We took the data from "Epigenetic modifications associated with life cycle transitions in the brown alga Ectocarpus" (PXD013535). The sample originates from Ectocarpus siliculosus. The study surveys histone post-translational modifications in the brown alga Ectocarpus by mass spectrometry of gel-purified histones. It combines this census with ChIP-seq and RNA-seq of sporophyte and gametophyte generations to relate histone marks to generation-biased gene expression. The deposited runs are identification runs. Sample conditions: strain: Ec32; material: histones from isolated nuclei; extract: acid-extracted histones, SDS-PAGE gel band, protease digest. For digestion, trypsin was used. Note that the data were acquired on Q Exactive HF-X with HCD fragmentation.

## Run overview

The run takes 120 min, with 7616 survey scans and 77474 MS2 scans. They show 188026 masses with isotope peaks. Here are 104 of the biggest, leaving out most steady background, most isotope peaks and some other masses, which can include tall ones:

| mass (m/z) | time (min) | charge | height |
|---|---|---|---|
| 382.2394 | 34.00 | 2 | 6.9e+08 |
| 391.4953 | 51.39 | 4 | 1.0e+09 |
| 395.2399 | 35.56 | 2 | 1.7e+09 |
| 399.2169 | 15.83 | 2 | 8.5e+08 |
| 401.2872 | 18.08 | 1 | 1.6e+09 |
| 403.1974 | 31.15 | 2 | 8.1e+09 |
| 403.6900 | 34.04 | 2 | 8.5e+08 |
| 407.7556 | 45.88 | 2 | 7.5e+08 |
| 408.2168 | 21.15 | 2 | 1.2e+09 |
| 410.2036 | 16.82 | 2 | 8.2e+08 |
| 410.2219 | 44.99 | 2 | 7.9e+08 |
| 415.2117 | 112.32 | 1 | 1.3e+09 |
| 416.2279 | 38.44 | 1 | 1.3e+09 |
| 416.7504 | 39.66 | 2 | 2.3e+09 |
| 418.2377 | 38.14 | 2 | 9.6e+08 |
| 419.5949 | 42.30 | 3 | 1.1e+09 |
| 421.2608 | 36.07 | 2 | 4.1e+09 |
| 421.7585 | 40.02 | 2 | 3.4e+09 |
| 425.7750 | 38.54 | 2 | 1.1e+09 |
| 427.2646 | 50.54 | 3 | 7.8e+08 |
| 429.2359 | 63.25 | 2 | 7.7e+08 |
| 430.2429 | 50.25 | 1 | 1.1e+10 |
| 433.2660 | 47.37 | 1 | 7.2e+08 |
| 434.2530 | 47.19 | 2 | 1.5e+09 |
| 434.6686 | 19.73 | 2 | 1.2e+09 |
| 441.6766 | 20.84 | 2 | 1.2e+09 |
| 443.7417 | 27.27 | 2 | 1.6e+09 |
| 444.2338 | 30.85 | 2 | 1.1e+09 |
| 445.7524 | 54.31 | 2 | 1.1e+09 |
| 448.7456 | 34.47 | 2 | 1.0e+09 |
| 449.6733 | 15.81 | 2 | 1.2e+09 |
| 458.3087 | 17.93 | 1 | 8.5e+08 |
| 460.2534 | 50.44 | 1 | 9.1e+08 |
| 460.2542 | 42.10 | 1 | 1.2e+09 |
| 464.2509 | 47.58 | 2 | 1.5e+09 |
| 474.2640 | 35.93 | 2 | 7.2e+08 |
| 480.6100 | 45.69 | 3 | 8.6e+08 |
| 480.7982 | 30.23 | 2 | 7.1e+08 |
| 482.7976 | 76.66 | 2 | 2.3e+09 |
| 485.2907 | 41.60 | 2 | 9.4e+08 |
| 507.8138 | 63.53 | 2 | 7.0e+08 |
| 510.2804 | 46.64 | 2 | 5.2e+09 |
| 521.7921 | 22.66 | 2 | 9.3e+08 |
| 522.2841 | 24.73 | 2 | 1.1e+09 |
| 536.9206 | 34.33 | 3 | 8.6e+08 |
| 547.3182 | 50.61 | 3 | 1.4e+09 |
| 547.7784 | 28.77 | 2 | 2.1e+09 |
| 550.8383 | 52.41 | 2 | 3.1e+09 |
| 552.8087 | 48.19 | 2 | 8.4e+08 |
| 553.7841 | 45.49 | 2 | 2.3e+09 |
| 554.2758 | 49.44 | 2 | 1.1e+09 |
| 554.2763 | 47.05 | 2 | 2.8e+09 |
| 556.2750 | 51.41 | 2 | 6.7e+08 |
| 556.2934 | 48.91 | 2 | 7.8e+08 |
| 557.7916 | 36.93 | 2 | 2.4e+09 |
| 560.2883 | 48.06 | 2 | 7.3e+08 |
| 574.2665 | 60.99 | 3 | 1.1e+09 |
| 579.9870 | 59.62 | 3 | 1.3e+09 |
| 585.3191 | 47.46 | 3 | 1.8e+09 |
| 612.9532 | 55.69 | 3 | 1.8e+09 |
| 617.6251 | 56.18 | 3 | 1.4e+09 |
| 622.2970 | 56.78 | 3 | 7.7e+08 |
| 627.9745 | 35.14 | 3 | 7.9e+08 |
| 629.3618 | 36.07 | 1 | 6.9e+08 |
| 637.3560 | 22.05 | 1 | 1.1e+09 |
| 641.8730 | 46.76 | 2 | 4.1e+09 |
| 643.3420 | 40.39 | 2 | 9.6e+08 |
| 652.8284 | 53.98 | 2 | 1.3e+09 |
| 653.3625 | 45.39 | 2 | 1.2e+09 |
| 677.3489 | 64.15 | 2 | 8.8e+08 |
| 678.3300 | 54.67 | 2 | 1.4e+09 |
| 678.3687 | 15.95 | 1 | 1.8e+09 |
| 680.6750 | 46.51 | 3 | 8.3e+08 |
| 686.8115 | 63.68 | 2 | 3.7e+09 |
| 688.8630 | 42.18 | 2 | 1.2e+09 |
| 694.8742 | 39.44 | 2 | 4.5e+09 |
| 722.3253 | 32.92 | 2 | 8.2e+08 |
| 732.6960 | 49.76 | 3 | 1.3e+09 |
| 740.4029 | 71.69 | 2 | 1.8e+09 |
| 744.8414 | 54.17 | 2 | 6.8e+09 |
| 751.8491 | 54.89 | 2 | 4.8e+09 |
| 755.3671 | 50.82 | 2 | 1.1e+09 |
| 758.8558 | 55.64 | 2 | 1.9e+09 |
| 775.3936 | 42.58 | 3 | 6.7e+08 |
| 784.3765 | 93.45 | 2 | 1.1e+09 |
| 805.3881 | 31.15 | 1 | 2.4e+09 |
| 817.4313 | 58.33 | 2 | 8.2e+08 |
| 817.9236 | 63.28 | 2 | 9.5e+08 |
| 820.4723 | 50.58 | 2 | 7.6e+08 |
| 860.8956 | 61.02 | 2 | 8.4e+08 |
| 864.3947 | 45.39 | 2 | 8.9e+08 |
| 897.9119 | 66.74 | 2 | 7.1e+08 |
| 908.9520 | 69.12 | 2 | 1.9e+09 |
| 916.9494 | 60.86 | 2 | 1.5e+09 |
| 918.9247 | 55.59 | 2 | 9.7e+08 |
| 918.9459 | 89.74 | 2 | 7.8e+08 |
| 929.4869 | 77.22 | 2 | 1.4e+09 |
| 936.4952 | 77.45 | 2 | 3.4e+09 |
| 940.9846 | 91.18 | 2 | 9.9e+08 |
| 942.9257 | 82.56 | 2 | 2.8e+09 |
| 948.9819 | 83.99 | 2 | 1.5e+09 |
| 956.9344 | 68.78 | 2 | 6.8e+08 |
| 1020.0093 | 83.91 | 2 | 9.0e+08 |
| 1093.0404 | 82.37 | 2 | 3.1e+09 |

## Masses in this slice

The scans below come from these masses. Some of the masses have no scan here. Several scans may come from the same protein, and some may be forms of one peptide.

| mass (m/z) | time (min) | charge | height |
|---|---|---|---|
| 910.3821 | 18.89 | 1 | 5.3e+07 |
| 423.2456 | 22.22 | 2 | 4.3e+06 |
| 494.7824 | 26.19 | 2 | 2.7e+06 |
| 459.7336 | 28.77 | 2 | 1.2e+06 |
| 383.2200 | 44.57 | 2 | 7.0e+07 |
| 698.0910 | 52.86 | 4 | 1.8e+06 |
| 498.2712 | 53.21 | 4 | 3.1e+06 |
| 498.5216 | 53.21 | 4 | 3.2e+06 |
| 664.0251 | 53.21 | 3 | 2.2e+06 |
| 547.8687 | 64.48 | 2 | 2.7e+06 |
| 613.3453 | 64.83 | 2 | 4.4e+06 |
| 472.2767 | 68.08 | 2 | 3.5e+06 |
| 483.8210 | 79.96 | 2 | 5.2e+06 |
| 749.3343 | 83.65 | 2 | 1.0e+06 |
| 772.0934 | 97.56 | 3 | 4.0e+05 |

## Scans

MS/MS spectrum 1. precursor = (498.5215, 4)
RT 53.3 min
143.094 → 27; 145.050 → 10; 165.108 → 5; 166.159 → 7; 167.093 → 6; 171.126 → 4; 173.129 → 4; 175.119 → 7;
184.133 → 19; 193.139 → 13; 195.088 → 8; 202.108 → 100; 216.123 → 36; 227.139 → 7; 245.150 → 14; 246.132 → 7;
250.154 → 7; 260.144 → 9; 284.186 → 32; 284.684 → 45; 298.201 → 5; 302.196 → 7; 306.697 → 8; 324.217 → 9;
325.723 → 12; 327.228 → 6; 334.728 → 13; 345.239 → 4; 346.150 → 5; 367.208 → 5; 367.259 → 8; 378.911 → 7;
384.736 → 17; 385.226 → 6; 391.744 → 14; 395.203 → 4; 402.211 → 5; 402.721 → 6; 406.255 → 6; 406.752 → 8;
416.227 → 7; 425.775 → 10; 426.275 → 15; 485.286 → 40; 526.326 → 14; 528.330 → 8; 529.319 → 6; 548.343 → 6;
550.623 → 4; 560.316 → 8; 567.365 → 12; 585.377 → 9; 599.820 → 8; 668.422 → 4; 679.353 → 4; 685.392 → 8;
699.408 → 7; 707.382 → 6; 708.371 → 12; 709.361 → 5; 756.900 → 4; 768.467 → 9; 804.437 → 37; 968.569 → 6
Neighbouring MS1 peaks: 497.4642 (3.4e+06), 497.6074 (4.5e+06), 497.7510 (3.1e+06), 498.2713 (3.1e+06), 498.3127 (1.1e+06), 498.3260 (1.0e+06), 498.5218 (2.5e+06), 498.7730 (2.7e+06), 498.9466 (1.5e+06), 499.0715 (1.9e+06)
Identified fragments: 175.12 y1; 560.32 y6; 707.38 y7; 804.44 y8; 402.72 y8++; 599.82 y12++; 756.90 y16++; 550.62 y17+++; 679.35 b7; 485.29 y5-H2O
Match: LNIHGGSLSLGHPFGATGVR isolated at M+1 (very likely, 90%)
From: acetyl-CoA C-acyltransferase (ACAT3, D7G3H4)

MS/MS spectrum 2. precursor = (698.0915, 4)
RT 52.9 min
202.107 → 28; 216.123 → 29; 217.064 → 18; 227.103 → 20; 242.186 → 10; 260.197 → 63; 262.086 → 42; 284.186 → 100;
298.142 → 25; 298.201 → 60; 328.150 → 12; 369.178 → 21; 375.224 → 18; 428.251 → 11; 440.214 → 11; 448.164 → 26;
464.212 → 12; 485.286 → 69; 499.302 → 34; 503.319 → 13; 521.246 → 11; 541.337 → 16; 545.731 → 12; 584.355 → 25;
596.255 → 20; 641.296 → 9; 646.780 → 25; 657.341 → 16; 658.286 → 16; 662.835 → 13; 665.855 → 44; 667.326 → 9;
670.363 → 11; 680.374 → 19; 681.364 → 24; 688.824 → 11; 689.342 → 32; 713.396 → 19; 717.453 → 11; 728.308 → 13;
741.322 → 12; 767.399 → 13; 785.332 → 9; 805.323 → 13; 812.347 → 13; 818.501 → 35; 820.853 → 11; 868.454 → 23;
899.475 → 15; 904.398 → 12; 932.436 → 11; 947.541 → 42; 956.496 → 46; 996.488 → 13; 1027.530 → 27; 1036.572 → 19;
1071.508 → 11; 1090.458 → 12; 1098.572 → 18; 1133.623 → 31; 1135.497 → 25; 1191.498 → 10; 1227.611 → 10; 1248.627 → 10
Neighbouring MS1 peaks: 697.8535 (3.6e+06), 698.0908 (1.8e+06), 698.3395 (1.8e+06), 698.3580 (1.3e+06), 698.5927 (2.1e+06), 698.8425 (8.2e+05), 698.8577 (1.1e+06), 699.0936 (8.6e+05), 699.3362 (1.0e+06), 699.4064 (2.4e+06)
Identified fragments: 464.21 y4; 658.29 y6; 805.32 y7; 904.40 y8; 1090.46 y10; 545.73 y10++; 1191.50 y11; 596.26 y11++; 646.78 y12++; 728.31 y13++; 785.33 y14++; 820.85 y15++; 641.30 y18+++; 242.19 b2; 541.34 b5; 1036.57 b10; 741.32 y7-CH4SO; 812.35 y15-NH3++
Match: LKDIAPETPAIANYTTGEVM[Oxidation]GHSSDR (near certain, 99%)
From: acetyl-CoA C-acyltransferase (ACAT3, D7G3H4)
Another precursor seems to contribute: APEAAGWEPVNVR (2+), giving 298.14 b3; 369.18 b4; 440.21 b5; 584.36 y5; 713.40 y6; 899.48 y7; 956.50 y8; 1027.53 y9; 1098.57 y10; 1227.61 y11

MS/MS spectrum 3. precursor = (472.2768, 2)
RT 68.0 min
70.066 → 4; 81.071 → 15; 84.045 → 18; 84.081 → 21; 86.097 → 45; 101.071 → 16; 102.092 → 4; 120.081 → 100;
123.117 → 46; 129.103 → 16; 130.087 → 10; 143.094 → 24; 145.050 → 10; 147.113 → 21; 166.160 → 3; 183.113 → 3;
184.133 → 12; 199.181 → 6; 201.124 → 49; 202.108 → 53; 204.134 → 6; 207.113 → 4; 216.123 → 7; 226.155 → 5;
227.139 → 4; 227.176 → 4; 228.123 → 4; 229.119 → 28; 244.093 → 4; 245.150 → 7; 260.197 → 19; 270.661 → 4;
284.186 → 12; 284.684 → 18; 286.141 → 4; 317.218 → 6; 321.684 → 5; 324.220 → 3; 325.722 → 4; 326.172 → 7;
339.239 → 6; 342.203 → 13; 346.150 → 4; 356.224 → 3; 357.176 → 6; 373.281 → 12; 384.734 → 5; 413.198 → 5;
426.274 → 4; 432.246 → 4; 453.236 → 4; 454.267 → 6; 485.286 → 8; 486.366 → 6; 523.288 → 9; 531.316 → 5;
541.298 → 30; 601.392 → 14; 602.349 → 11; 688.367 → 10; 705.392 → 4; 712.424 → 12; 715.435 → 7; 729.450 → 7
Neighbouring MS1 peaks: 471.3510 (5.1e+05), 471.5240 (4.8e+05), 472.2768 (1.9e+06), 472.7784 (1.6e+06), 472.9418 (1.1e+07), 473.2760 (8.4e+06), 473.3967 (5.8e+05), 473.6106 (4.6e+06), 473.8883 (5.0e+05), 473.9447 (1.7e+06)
Identified fragments: 147.11 y1; 204.13 y2; 317.22 y3; 432.25 y4; 531.32 y5; 602.35 y6; 715.44 y7; 229.12 b2; 342.20 b3; 129.10 y1-H2O; 130.09 y1-NH3; 201.12 a2; 286.14 int(AVD); 84.08 Imm-K-NH3; 86.10 Imm-L/I
Match: DLLAVDLGK (near certain, 99%)
From: acetyl-CoA C-acyltransferase (ACAT3, D7G3H4)
Another precursor seems to contribute: KPLDSFQDILLK (3+), giving 226.16 b2; 260.20 y2; 339.24 b3; 373.28 y3; 454.27 b4; 486.37 y4; 541.30 b5; 601.39 y5; 688.37 b6; 729.45 y6

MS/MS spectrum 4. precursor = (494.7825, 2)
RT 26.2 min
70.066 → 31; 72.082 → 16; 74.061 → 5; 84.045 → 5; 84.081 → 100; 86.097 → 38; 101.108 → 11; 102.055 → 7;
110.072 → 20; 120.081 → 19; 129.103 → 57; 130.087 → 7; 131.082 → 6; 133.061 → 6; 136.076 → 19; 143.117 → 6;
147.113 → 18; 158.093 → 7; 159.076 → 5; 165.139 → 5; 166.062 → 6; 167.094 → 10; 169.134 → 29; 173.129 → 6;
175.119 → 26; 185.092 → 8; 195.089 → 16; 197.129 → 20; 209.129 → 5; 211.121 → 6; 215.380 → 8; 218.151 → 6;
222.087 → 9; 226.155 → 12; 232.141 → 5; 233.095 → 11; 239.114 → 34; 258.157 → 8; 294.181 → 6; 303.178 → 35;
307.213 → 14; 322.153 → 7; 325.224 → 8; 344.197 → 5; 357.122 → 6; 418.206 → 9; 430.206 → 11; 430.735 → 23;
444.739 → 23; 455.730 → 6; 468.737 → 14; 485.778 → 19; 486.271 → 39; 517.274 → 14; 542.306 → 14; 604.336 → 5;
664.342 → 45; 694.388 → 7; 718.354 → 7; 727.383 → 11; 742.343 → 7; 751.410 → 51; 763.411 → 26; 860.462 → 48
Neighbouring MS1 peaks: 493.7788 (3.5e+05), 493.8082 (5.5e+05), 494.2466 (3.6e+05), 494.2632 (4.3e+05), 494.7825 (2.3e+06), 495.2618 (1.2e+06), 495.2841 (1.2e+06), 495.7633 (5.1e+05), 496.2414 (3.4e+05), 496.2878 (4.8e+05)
Identified fragments: 175.12 y1; 303.18 y3; 418.21 y4; 517.27 y5; 664.34 y6; 763.41 y7; 860.46 y8; 430.74 y8++; 226.16 b2; 325.22 b3; 158.09 y1-NH3; 209.13 b2-NH3; 307.21 b3-H2O; 101.11 a1; 485.78 precursor-H2O++; 486.27 precursor-NH3++; 344.20 int(PVF); 70.07 Imm-P; 72.08 Imm-V; 84.08 Imm-K-NH3; 120.08 Imm-F
Match: KPVFVDGAR (near certain, 99%)
From: acetyl-CoA C-acyltransferase (ACAT3, D7G3H4)

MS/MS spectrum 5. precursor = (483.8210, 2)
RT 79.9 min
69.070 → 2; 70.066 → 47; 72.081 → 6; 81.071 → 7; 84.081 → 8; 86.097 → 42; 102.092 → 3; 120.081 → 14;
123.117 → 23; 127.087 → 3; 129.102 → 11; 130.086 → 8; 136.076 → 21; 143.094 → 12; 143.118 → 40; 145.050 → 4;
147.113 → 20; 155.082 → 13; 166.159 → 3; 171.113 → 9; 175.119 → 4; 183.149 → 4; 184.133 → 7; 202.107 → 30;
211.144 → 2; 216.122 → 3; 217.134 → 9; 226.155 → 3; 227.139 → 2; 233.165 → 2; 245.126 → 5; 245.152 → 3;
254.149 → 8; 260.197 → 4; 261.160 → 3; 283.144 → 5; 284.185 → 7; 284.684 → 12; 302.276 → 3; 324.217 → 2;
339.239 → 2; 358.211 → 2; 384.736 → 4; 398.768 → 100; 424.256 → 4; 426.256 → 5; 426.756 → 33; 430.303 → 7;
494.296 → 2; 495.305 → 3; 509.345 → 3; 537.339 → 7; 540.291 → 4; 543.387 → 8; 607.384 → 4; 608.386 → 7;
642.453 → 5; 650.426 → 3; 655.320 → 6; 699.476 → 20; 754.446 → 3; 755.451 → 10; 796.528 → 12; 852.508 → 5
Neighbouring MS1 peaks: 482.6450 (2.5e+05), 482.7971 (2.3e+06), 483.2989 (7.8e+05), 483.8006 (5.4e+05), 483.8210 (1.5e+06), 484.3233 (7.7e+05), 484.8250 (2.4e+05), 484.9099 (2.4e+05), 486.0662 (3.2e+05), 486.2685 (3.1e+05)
Identified fragments: 147.11 y1; 260.20 y2; 430.30 y4; 543.39 y5; 642.45 y6; 699.48 y7; 796.53 y8; 398.77 y8++; 171.11 b2; 424.26 b5; 537.34 b6; 129.10 y1-H2O; 130.09 y1-NH3; 143.12 a2; 509.35 a6; 127.09 int(PG-CO); 155.08 int(PG); 254.15 int(PGV); 70.07 Imm-P; 72.08 Imm-V; 84.08 Imm-K-NH3; 86.10 Imm-L/I
Match: GLPGVLGLLK (near certain, 99%)
From: acetyl-CoA C-acyltransferase (ACAT3, D7G3H4)
Another precursor seems to contribute: IPFLFTVK (2+), giving 211.14 b2; 358.21 b3; 494.30 y4; 607.38 y5; 754.45 y6

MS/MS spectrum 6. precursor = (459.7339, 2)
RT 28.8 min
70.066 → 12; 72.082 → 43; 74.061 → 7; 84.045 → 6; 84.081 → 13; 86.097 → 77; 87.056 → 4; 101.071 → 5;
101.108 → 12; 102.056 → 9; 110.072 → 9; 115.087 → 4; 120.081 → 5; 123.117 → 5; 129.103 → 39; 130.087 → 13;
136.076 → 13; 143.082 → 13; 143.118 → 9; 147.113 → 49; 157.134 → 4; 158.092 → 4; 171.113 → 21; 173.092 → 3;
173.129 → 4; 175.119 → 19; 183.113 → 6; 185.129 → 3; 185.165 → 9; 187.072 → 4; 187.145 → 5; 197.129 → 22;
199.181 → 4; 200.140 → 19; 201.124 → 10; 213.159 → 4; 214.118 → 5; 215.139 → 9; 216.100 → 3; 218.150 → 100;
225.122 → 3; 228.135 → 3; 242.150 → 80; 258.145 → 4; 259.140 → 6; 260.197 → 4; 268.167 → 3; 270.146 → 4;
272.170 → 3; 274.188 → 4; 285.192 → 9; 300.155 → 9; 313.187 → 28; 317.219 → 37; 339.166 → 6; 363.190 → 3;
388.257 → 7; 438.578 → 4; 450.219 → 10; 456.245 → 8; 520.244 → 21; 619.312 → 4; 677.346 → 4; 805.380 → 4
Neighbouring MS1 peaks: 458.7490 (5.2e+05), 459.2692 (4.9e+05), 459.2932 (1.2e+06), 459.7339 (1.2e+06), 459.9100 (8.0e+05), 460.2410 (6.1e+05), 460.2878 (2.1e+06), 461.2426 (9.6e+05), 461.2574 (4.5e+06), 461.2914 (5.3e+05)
Identified fragments: 147.11 y1; 520.24 y4; 619.31 y5; 805.38 y7; 171.11 b2; 300.16 b3; 129.10 y1-H2O; 130.09 y1-NH3; 258.15 y2-H2O; 456.25 y4-CH4SO; 143.12 a2; 70.07 Imm-P; 72.08 Imm-V; 84.05 Imm-E-H2O; 84.08 Imm-K-NH3; 86.10 Imm-L/I; 101.11 Imm-K; 102.06 Imm-E
Match: LGEVPM[Oxidation]EK (near certain, 99%)
From: acetyl-CoA C-acyltransferase (ACAT3, D7G3H4)

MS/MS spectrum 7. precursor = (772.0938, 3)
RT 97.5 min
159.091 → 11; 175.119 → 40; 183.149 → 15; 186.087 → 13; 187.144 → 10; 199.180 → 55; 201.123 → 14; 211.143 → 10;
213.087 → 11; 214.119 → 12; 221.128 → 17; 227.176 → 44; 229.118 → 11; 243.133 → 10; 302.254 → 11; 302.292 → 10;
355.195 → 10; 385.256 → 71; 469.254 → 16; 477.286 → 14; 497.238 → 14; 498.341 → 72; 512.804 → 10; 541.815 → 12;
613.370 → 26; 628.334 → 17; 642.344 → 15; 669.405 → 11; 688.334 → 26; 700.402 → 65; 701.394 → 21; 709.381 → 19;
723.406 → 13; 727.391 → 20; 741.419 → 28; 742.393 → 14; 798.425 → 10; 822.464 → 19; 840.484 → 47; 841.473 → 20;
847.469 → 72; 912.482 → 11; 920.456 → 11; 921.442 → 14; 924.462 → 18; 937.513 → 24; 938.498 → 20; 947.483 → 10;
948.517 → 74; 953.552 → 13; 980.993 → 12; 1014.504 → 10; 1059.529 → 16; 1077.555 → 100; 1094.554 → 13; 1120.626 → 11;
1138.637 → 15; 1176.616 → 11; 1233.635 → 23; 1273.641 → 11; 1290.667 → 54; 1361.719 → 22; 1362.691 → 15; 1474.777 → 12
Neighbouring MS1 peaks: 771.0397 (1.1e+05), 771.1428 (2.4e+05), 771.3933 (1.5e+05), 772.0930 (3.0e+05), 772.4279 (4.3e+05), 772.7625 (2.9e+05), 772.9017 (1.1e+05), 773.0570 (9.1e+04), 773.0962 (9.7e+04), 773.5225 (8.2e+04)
Identified fragments: 175.12 y1; 385.26 y3; 498.34 y4; 613.37 y5; 700.40 y6; 847.47 y7; 948.52 y8; 1077.56 y9; 1176.62 y10; 1233.64 y11; 1290.67 y12; 1361.72 y13; 1474.78 y14; 227.18 b2; 642.34 b7; 741.42 b8; 840.48 b9; 953.55 b10; 1138.64 b13; 1059.53 y9-H2O; 1273.64 y12-NH3; 723.41 b8-H2O; 822.46 b9-H2O; 1120.63 b13-H2O; 199.18 a2; 183.15 int(LP-CO); 186.09 int(AGG); 201.12 int(VE-CO); 211.14 int(LP); 214.12 int(GGV); 229.12 int(VE)
Match: ILAGTADVVLAGGVETFSDLPIR (near certain, 99%)
From: acetyl-CoA C-acyltransferase (ACAT3, D7G3H4)

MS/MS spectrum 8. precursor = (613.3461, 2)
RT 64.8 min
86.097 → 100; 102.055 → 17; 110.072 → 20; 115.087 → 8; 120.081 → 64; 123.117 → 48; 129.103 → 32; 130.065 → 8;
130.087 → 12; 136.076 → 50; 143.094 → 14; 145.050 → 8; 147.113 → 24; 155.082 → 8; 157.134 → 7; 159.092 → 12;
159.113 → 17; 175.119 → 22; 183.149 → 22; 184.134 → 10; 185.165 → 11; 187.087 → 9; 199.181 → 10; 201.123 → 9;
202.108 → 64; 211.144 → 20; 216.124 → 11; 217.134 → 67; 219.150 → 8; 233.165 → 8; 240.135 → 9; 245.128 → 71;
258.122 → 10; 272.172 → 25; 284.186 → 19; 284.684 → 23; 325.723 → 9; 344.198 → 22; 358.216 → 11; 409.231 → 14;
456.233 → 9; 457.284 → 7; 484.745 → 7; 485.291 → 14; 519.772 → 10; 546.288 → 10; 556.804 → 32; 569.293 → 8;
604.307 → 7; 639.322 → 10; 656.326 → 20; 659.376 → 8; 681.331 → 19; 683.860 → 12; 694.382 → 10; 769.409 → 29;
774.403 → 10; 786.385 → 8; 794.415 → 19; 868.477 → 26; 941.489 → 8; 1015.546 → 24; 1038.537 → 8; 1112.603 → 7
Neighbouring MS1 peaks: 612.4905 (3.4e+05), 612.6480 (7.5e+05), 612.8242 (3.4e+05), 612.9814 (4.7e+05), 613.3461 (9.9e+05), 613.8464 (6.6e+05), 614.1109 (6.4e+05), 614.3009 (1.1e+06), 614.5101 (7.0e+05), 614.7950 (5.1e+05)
Identified fragments: 147.11 y1; 569.29 y5; 656.33 y6; 769.41 y7; 868.48 y8; 1015.55 y9; 1112.60 y10; 556.80 y10++; 211.14 b2; 358.22 b3; 457.28 b4; 129.10 y1-H2O; 130.09 y1-NH3; 183.15 a2; 344.20 int(PFV); 86.10 Imm-L/I; 120.08 Imm-F; 136.08 Imm-Y
Match: IPFVLSGTTYK (near certain, 99%)
From: acetyl-CoA C-acyltransferase (ACAT3, D7G3H4)

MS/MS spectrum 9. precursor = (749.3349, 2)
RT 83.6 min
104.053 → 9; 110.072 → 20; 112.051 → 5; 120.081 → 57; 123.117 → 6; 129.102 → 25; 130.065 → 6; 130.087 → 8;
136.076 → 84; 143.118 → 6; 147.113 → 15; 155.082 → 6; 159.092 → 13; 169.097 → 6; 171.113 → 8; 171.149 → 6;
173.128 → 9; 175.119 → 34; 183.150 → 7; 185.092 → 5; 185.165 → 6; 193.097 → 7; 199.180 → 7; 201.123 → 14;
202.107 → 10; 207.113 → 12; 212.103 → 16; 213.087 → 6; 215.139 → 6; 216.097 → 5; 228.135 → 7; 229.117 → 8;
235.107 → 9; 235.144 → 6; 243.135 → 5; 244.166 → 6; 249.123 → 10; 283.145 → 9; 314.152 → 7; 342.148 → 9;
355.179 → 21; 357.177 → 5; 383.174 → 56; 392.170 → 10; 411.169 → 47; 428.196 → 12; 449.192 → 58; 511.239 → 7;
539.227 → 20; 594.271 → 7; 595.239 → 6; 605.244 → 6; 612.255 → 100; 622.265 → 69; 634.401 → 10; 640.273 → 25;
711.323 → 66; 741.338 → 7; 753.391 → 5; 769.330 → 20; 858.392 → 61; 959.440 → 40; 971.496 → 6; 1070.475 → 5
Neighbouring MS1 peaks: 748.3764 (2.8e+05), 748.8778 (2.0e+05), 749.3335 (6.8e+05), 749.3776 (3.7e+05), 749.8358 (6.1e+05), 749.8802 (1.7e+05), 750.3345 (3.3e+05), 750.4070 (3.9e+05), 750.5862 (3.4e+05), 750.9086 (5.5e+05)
Identified fragments: none made
Match: unidentified

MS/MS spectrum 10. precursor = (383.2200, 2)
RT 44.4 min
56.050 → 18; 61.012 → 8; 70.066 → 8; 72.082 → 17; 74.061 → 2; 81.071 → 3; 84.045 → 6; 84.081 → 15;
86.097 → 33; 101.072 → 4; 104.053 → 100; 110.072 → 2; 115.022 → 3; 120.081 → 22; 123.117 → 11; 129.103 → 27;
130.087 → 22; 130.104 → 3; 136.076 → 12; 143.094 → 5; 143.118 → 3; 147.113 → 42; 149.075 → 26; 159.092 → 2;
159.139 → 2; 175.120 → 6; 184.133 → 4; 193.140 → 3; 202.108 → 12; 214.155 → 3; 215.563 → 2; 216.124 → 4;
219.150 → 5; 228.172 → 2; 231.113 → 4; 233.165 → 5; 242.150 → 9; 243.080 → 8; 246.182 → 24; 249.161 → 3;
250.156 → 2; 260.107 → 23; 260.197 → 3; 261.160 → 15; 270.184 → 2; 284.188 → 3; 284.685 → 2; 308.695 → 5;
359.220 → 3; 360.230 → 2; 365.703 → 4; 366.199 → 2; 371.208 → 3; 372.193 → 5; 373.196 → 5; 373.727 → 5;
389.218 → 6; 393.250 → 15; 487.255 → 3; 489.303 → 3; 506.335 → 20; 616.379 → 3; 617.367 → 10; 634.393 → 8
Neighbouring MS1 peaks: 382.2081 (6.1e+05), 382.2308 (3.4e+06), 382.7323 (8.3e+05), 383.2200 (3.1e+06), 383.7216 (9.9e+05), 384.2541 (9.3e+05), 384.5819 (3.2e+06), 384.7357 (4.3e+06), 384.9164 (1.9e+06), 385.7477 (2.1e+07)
Identified fragments: none made
Match: not identified

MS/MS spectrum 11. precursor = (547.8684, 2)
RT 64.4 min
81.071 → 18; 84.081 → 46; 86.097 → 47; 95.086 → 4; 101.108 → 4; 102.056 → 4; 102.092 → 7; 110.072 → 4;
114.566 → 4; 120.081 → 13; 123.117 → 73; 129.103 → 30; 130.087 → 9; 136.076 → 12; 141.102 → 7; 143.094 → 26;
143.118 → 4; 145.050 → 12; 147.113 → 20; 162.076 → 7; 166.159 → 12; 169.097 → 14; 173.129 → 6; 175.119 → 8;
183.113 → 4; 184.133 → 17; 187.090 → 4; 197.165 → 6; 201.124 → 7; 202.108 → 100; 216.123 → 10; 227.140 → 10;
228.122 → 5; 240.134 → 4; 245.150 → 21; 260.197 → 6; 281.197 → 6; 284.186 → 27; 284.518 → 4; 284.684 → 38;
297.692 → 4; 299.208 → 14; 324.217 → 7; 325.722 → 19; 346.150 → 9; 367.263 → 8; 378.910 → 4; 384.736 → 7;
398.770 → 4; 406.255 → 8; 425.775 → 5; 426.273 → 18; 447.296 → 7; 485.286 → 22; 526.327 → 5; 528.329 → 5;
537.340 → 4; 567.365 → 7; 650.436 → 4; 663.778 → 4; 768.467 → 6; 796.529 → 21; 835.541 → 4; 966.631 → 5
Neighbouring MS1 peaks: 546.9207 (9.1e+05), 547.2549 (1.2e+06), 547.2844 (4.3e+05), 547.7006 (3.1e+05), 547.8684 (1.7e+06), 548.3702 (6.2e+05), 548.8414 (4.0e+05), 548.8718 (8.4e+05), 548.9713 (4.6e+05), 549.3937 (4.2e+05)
Compared with scan 5, this peptide measures about 128.09 Da heavier. The peaks in common include that scan's y1, y2, y8 and y8++. Shifted by that mass: that scan's b2 to 299.21 (b3 here).
Identified fragments: 147.11 y1; 260.20 y2; 796.53 y8; 398.77 y8++; 966.63 y10; 299.21 b3; 835.54 b9; 129.10 y1-H2O; 130.09 y1-NH3; 169.10 b2-NH3; 281.20 b3-H2O; 324.22 b7-H2O++; 101.11 a1; 84.08 Imm-K-NH3; 86.10 Imm-L/I
Match: KGLPGVLGLLK (very likely, 90%)
From: acetyl-CoA C-acyltransferase (ACAT3, D7G3H4)

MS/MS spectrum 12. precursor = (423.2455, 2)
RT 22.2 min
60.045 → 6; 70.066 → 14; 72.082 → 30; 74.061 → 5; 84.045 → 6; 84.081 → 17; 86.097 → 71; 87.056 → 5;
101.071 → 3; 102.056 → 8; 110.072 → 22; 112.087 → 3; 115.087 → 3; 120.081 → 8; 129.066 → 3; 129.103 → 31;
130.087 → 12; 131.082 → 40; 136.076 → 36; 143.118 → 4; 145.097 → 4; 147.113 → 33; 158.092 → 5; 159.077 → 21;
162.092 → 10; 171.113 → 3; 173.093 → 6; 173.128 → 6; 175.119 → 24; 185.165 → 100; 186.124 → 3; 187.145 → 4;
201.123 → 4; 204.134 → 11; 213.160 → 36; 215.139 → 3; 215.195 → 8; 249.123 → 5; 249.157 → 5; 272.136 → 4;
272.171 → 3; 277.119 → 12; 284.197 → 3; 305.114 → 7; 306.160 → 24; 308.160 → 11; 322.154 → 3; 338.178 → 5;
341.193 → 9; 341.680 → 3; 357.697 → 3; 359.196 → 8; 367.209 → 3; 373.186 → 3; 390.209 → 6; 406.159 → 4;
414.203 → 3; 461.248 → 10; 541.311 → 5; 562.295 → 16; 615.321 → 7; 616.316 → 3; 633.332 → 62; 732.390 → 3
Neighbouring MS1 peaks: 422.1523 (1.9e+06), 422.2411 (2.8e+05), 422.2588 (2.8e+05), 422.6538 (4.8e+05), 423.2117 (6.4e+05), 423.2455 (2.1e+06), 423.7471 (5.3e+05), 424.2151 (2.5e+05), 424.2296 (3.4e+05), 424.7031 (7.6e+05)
Identified fragments: 175.12 y1; 390.21 y3; 461.25 y4; 562.30 y5; 633.33 y6; 213.16 b2; 284.20 b3; 158.09 y1-NH3; 272.14 y2-NH3; 373.19 y3-NH3; 615.32 y6-H2O; 357.70 y7-H2O++; 185.17 a2; 143.12 int(VA-CO); 145.10 int(AT-CO); 171.11 int(VA); 173.09 int(AT); 72.08 Imm-V; 74.06 Imm-T; 86.10 Imm-L/I; 87.06 Imm-N; 112.09 Imm-R-NH3
Match: LVATATNR (near certain, 99%)
From: acetyl-CoA C-acyltransferase (ACAT3, D7G3H4)

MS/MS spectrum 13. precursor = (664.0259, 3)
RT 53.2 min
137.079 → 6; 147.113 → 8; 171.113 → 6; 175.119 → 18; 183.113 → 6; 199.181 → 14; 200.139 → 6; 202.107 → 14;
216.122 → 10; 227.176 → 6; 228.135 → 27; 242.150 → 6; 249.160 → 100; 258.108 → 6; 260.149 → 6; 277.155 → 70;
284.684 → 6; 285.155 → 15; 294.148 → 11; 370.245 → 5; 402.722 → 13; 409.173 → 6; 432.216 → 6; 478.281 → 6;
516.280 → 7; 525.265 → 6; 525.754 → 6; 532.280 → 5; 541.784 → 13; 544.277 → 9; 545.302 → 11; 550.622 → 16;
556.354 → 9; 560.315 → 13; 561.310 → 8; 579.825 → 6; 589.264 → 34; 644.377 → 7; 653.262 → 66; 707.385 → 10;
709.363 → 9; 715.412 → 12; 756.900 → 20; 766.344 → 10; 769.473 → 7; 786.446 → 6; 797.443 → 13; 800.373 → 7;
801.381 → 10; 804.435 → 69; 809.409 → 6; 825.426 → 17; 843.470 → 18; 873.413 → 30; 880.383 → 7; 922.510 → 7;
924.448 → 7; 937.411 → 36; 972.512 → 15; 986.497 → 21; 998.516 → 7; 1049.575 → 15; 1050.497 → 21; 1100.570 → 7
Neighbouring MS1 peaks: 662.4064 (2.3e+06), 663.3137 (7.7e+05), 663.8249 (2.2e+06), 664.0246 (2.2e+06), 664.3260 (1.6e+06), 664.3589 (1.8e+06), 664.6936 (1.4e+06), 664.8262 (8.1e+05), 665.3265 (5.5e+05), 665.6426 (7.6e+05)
Identified fragments: 175.12 y1; 560.32 y6; 707.39 y7; 804.44 y8; 402.72 y8++; 998.52 y10; 756.90 y16++; 825.43 y17++; 550.62 y17+++; 228.14 b2; 478.28 b4; 1049.58 b11; 200.14 a2
Match: LNIHGGSLSLGHPFGATGVR (very likely, 90%)
From: acetyl-CoA C-acyltransferase (ACAT3, D7G3H4)
Another precursor seems to contribute: LYIGNLPM[Oxidation]DM[Oxidation]K (2+), giving 147.11 y1; 277.16 b2; 294.15 y2; 409.17 y3; 653.26 y5; 766.34 y6; 937.41 y8; 1050.50 y9

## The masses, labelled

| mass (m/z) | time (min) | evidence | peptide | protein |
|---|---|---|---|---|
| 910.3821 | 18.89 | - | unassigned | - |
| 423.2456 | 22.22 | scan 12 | LVATATNR | ACAT3 |
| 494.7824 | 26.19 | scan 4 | KPVFVDGAR | ACAT3 |
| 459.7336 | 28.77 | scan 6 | LGEVPM[Oxidation]EK | ACAT3 |
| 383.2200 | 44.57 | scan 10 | unassigned | - |
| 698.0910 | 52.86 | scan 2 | LKDIAPETPAIANYTTGEVM[Oxidation]GHSSDR | ACAT3 |
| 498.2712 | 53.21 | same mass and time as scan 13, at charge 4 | LNIHGGSLSLGHPFGATGVR | ACAT3 |
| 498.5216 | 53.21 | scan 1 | LNIHGGSLSLGHPFGATGVR isolated at M+1 | ACAT3 |
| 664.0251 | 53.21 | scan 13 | LNIHGGSLSLGHPFGATGVR | ACAT3 |
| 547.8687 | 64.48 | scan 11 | KGLPGVLGLLK | ACAT3 |
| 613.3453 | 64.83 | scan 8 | IPFVLSGTTYK | ACAT3 |
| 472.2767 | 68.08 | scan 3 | DLLAVDLGK | ACAT3 |
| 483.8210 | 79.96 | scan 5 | GLPGVLGLLK | ACAT3 |
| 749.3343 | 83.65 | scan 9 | unassigned | - |
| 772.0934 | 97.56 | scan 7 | ILAGTADVVLAGGVETFSDLPIR | ACAT3 |

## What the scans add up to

- Scans 1, 2, 3, 4, 5, 6, 7, 8, 11, 12 and 13: 10 peptides of acetyl-CoA C-acyltransferase (ACAT3, D7G3H4). These scans cover residues 51-79, 151-173, 191-201, 205-230 and 407-442 of its 472 residues.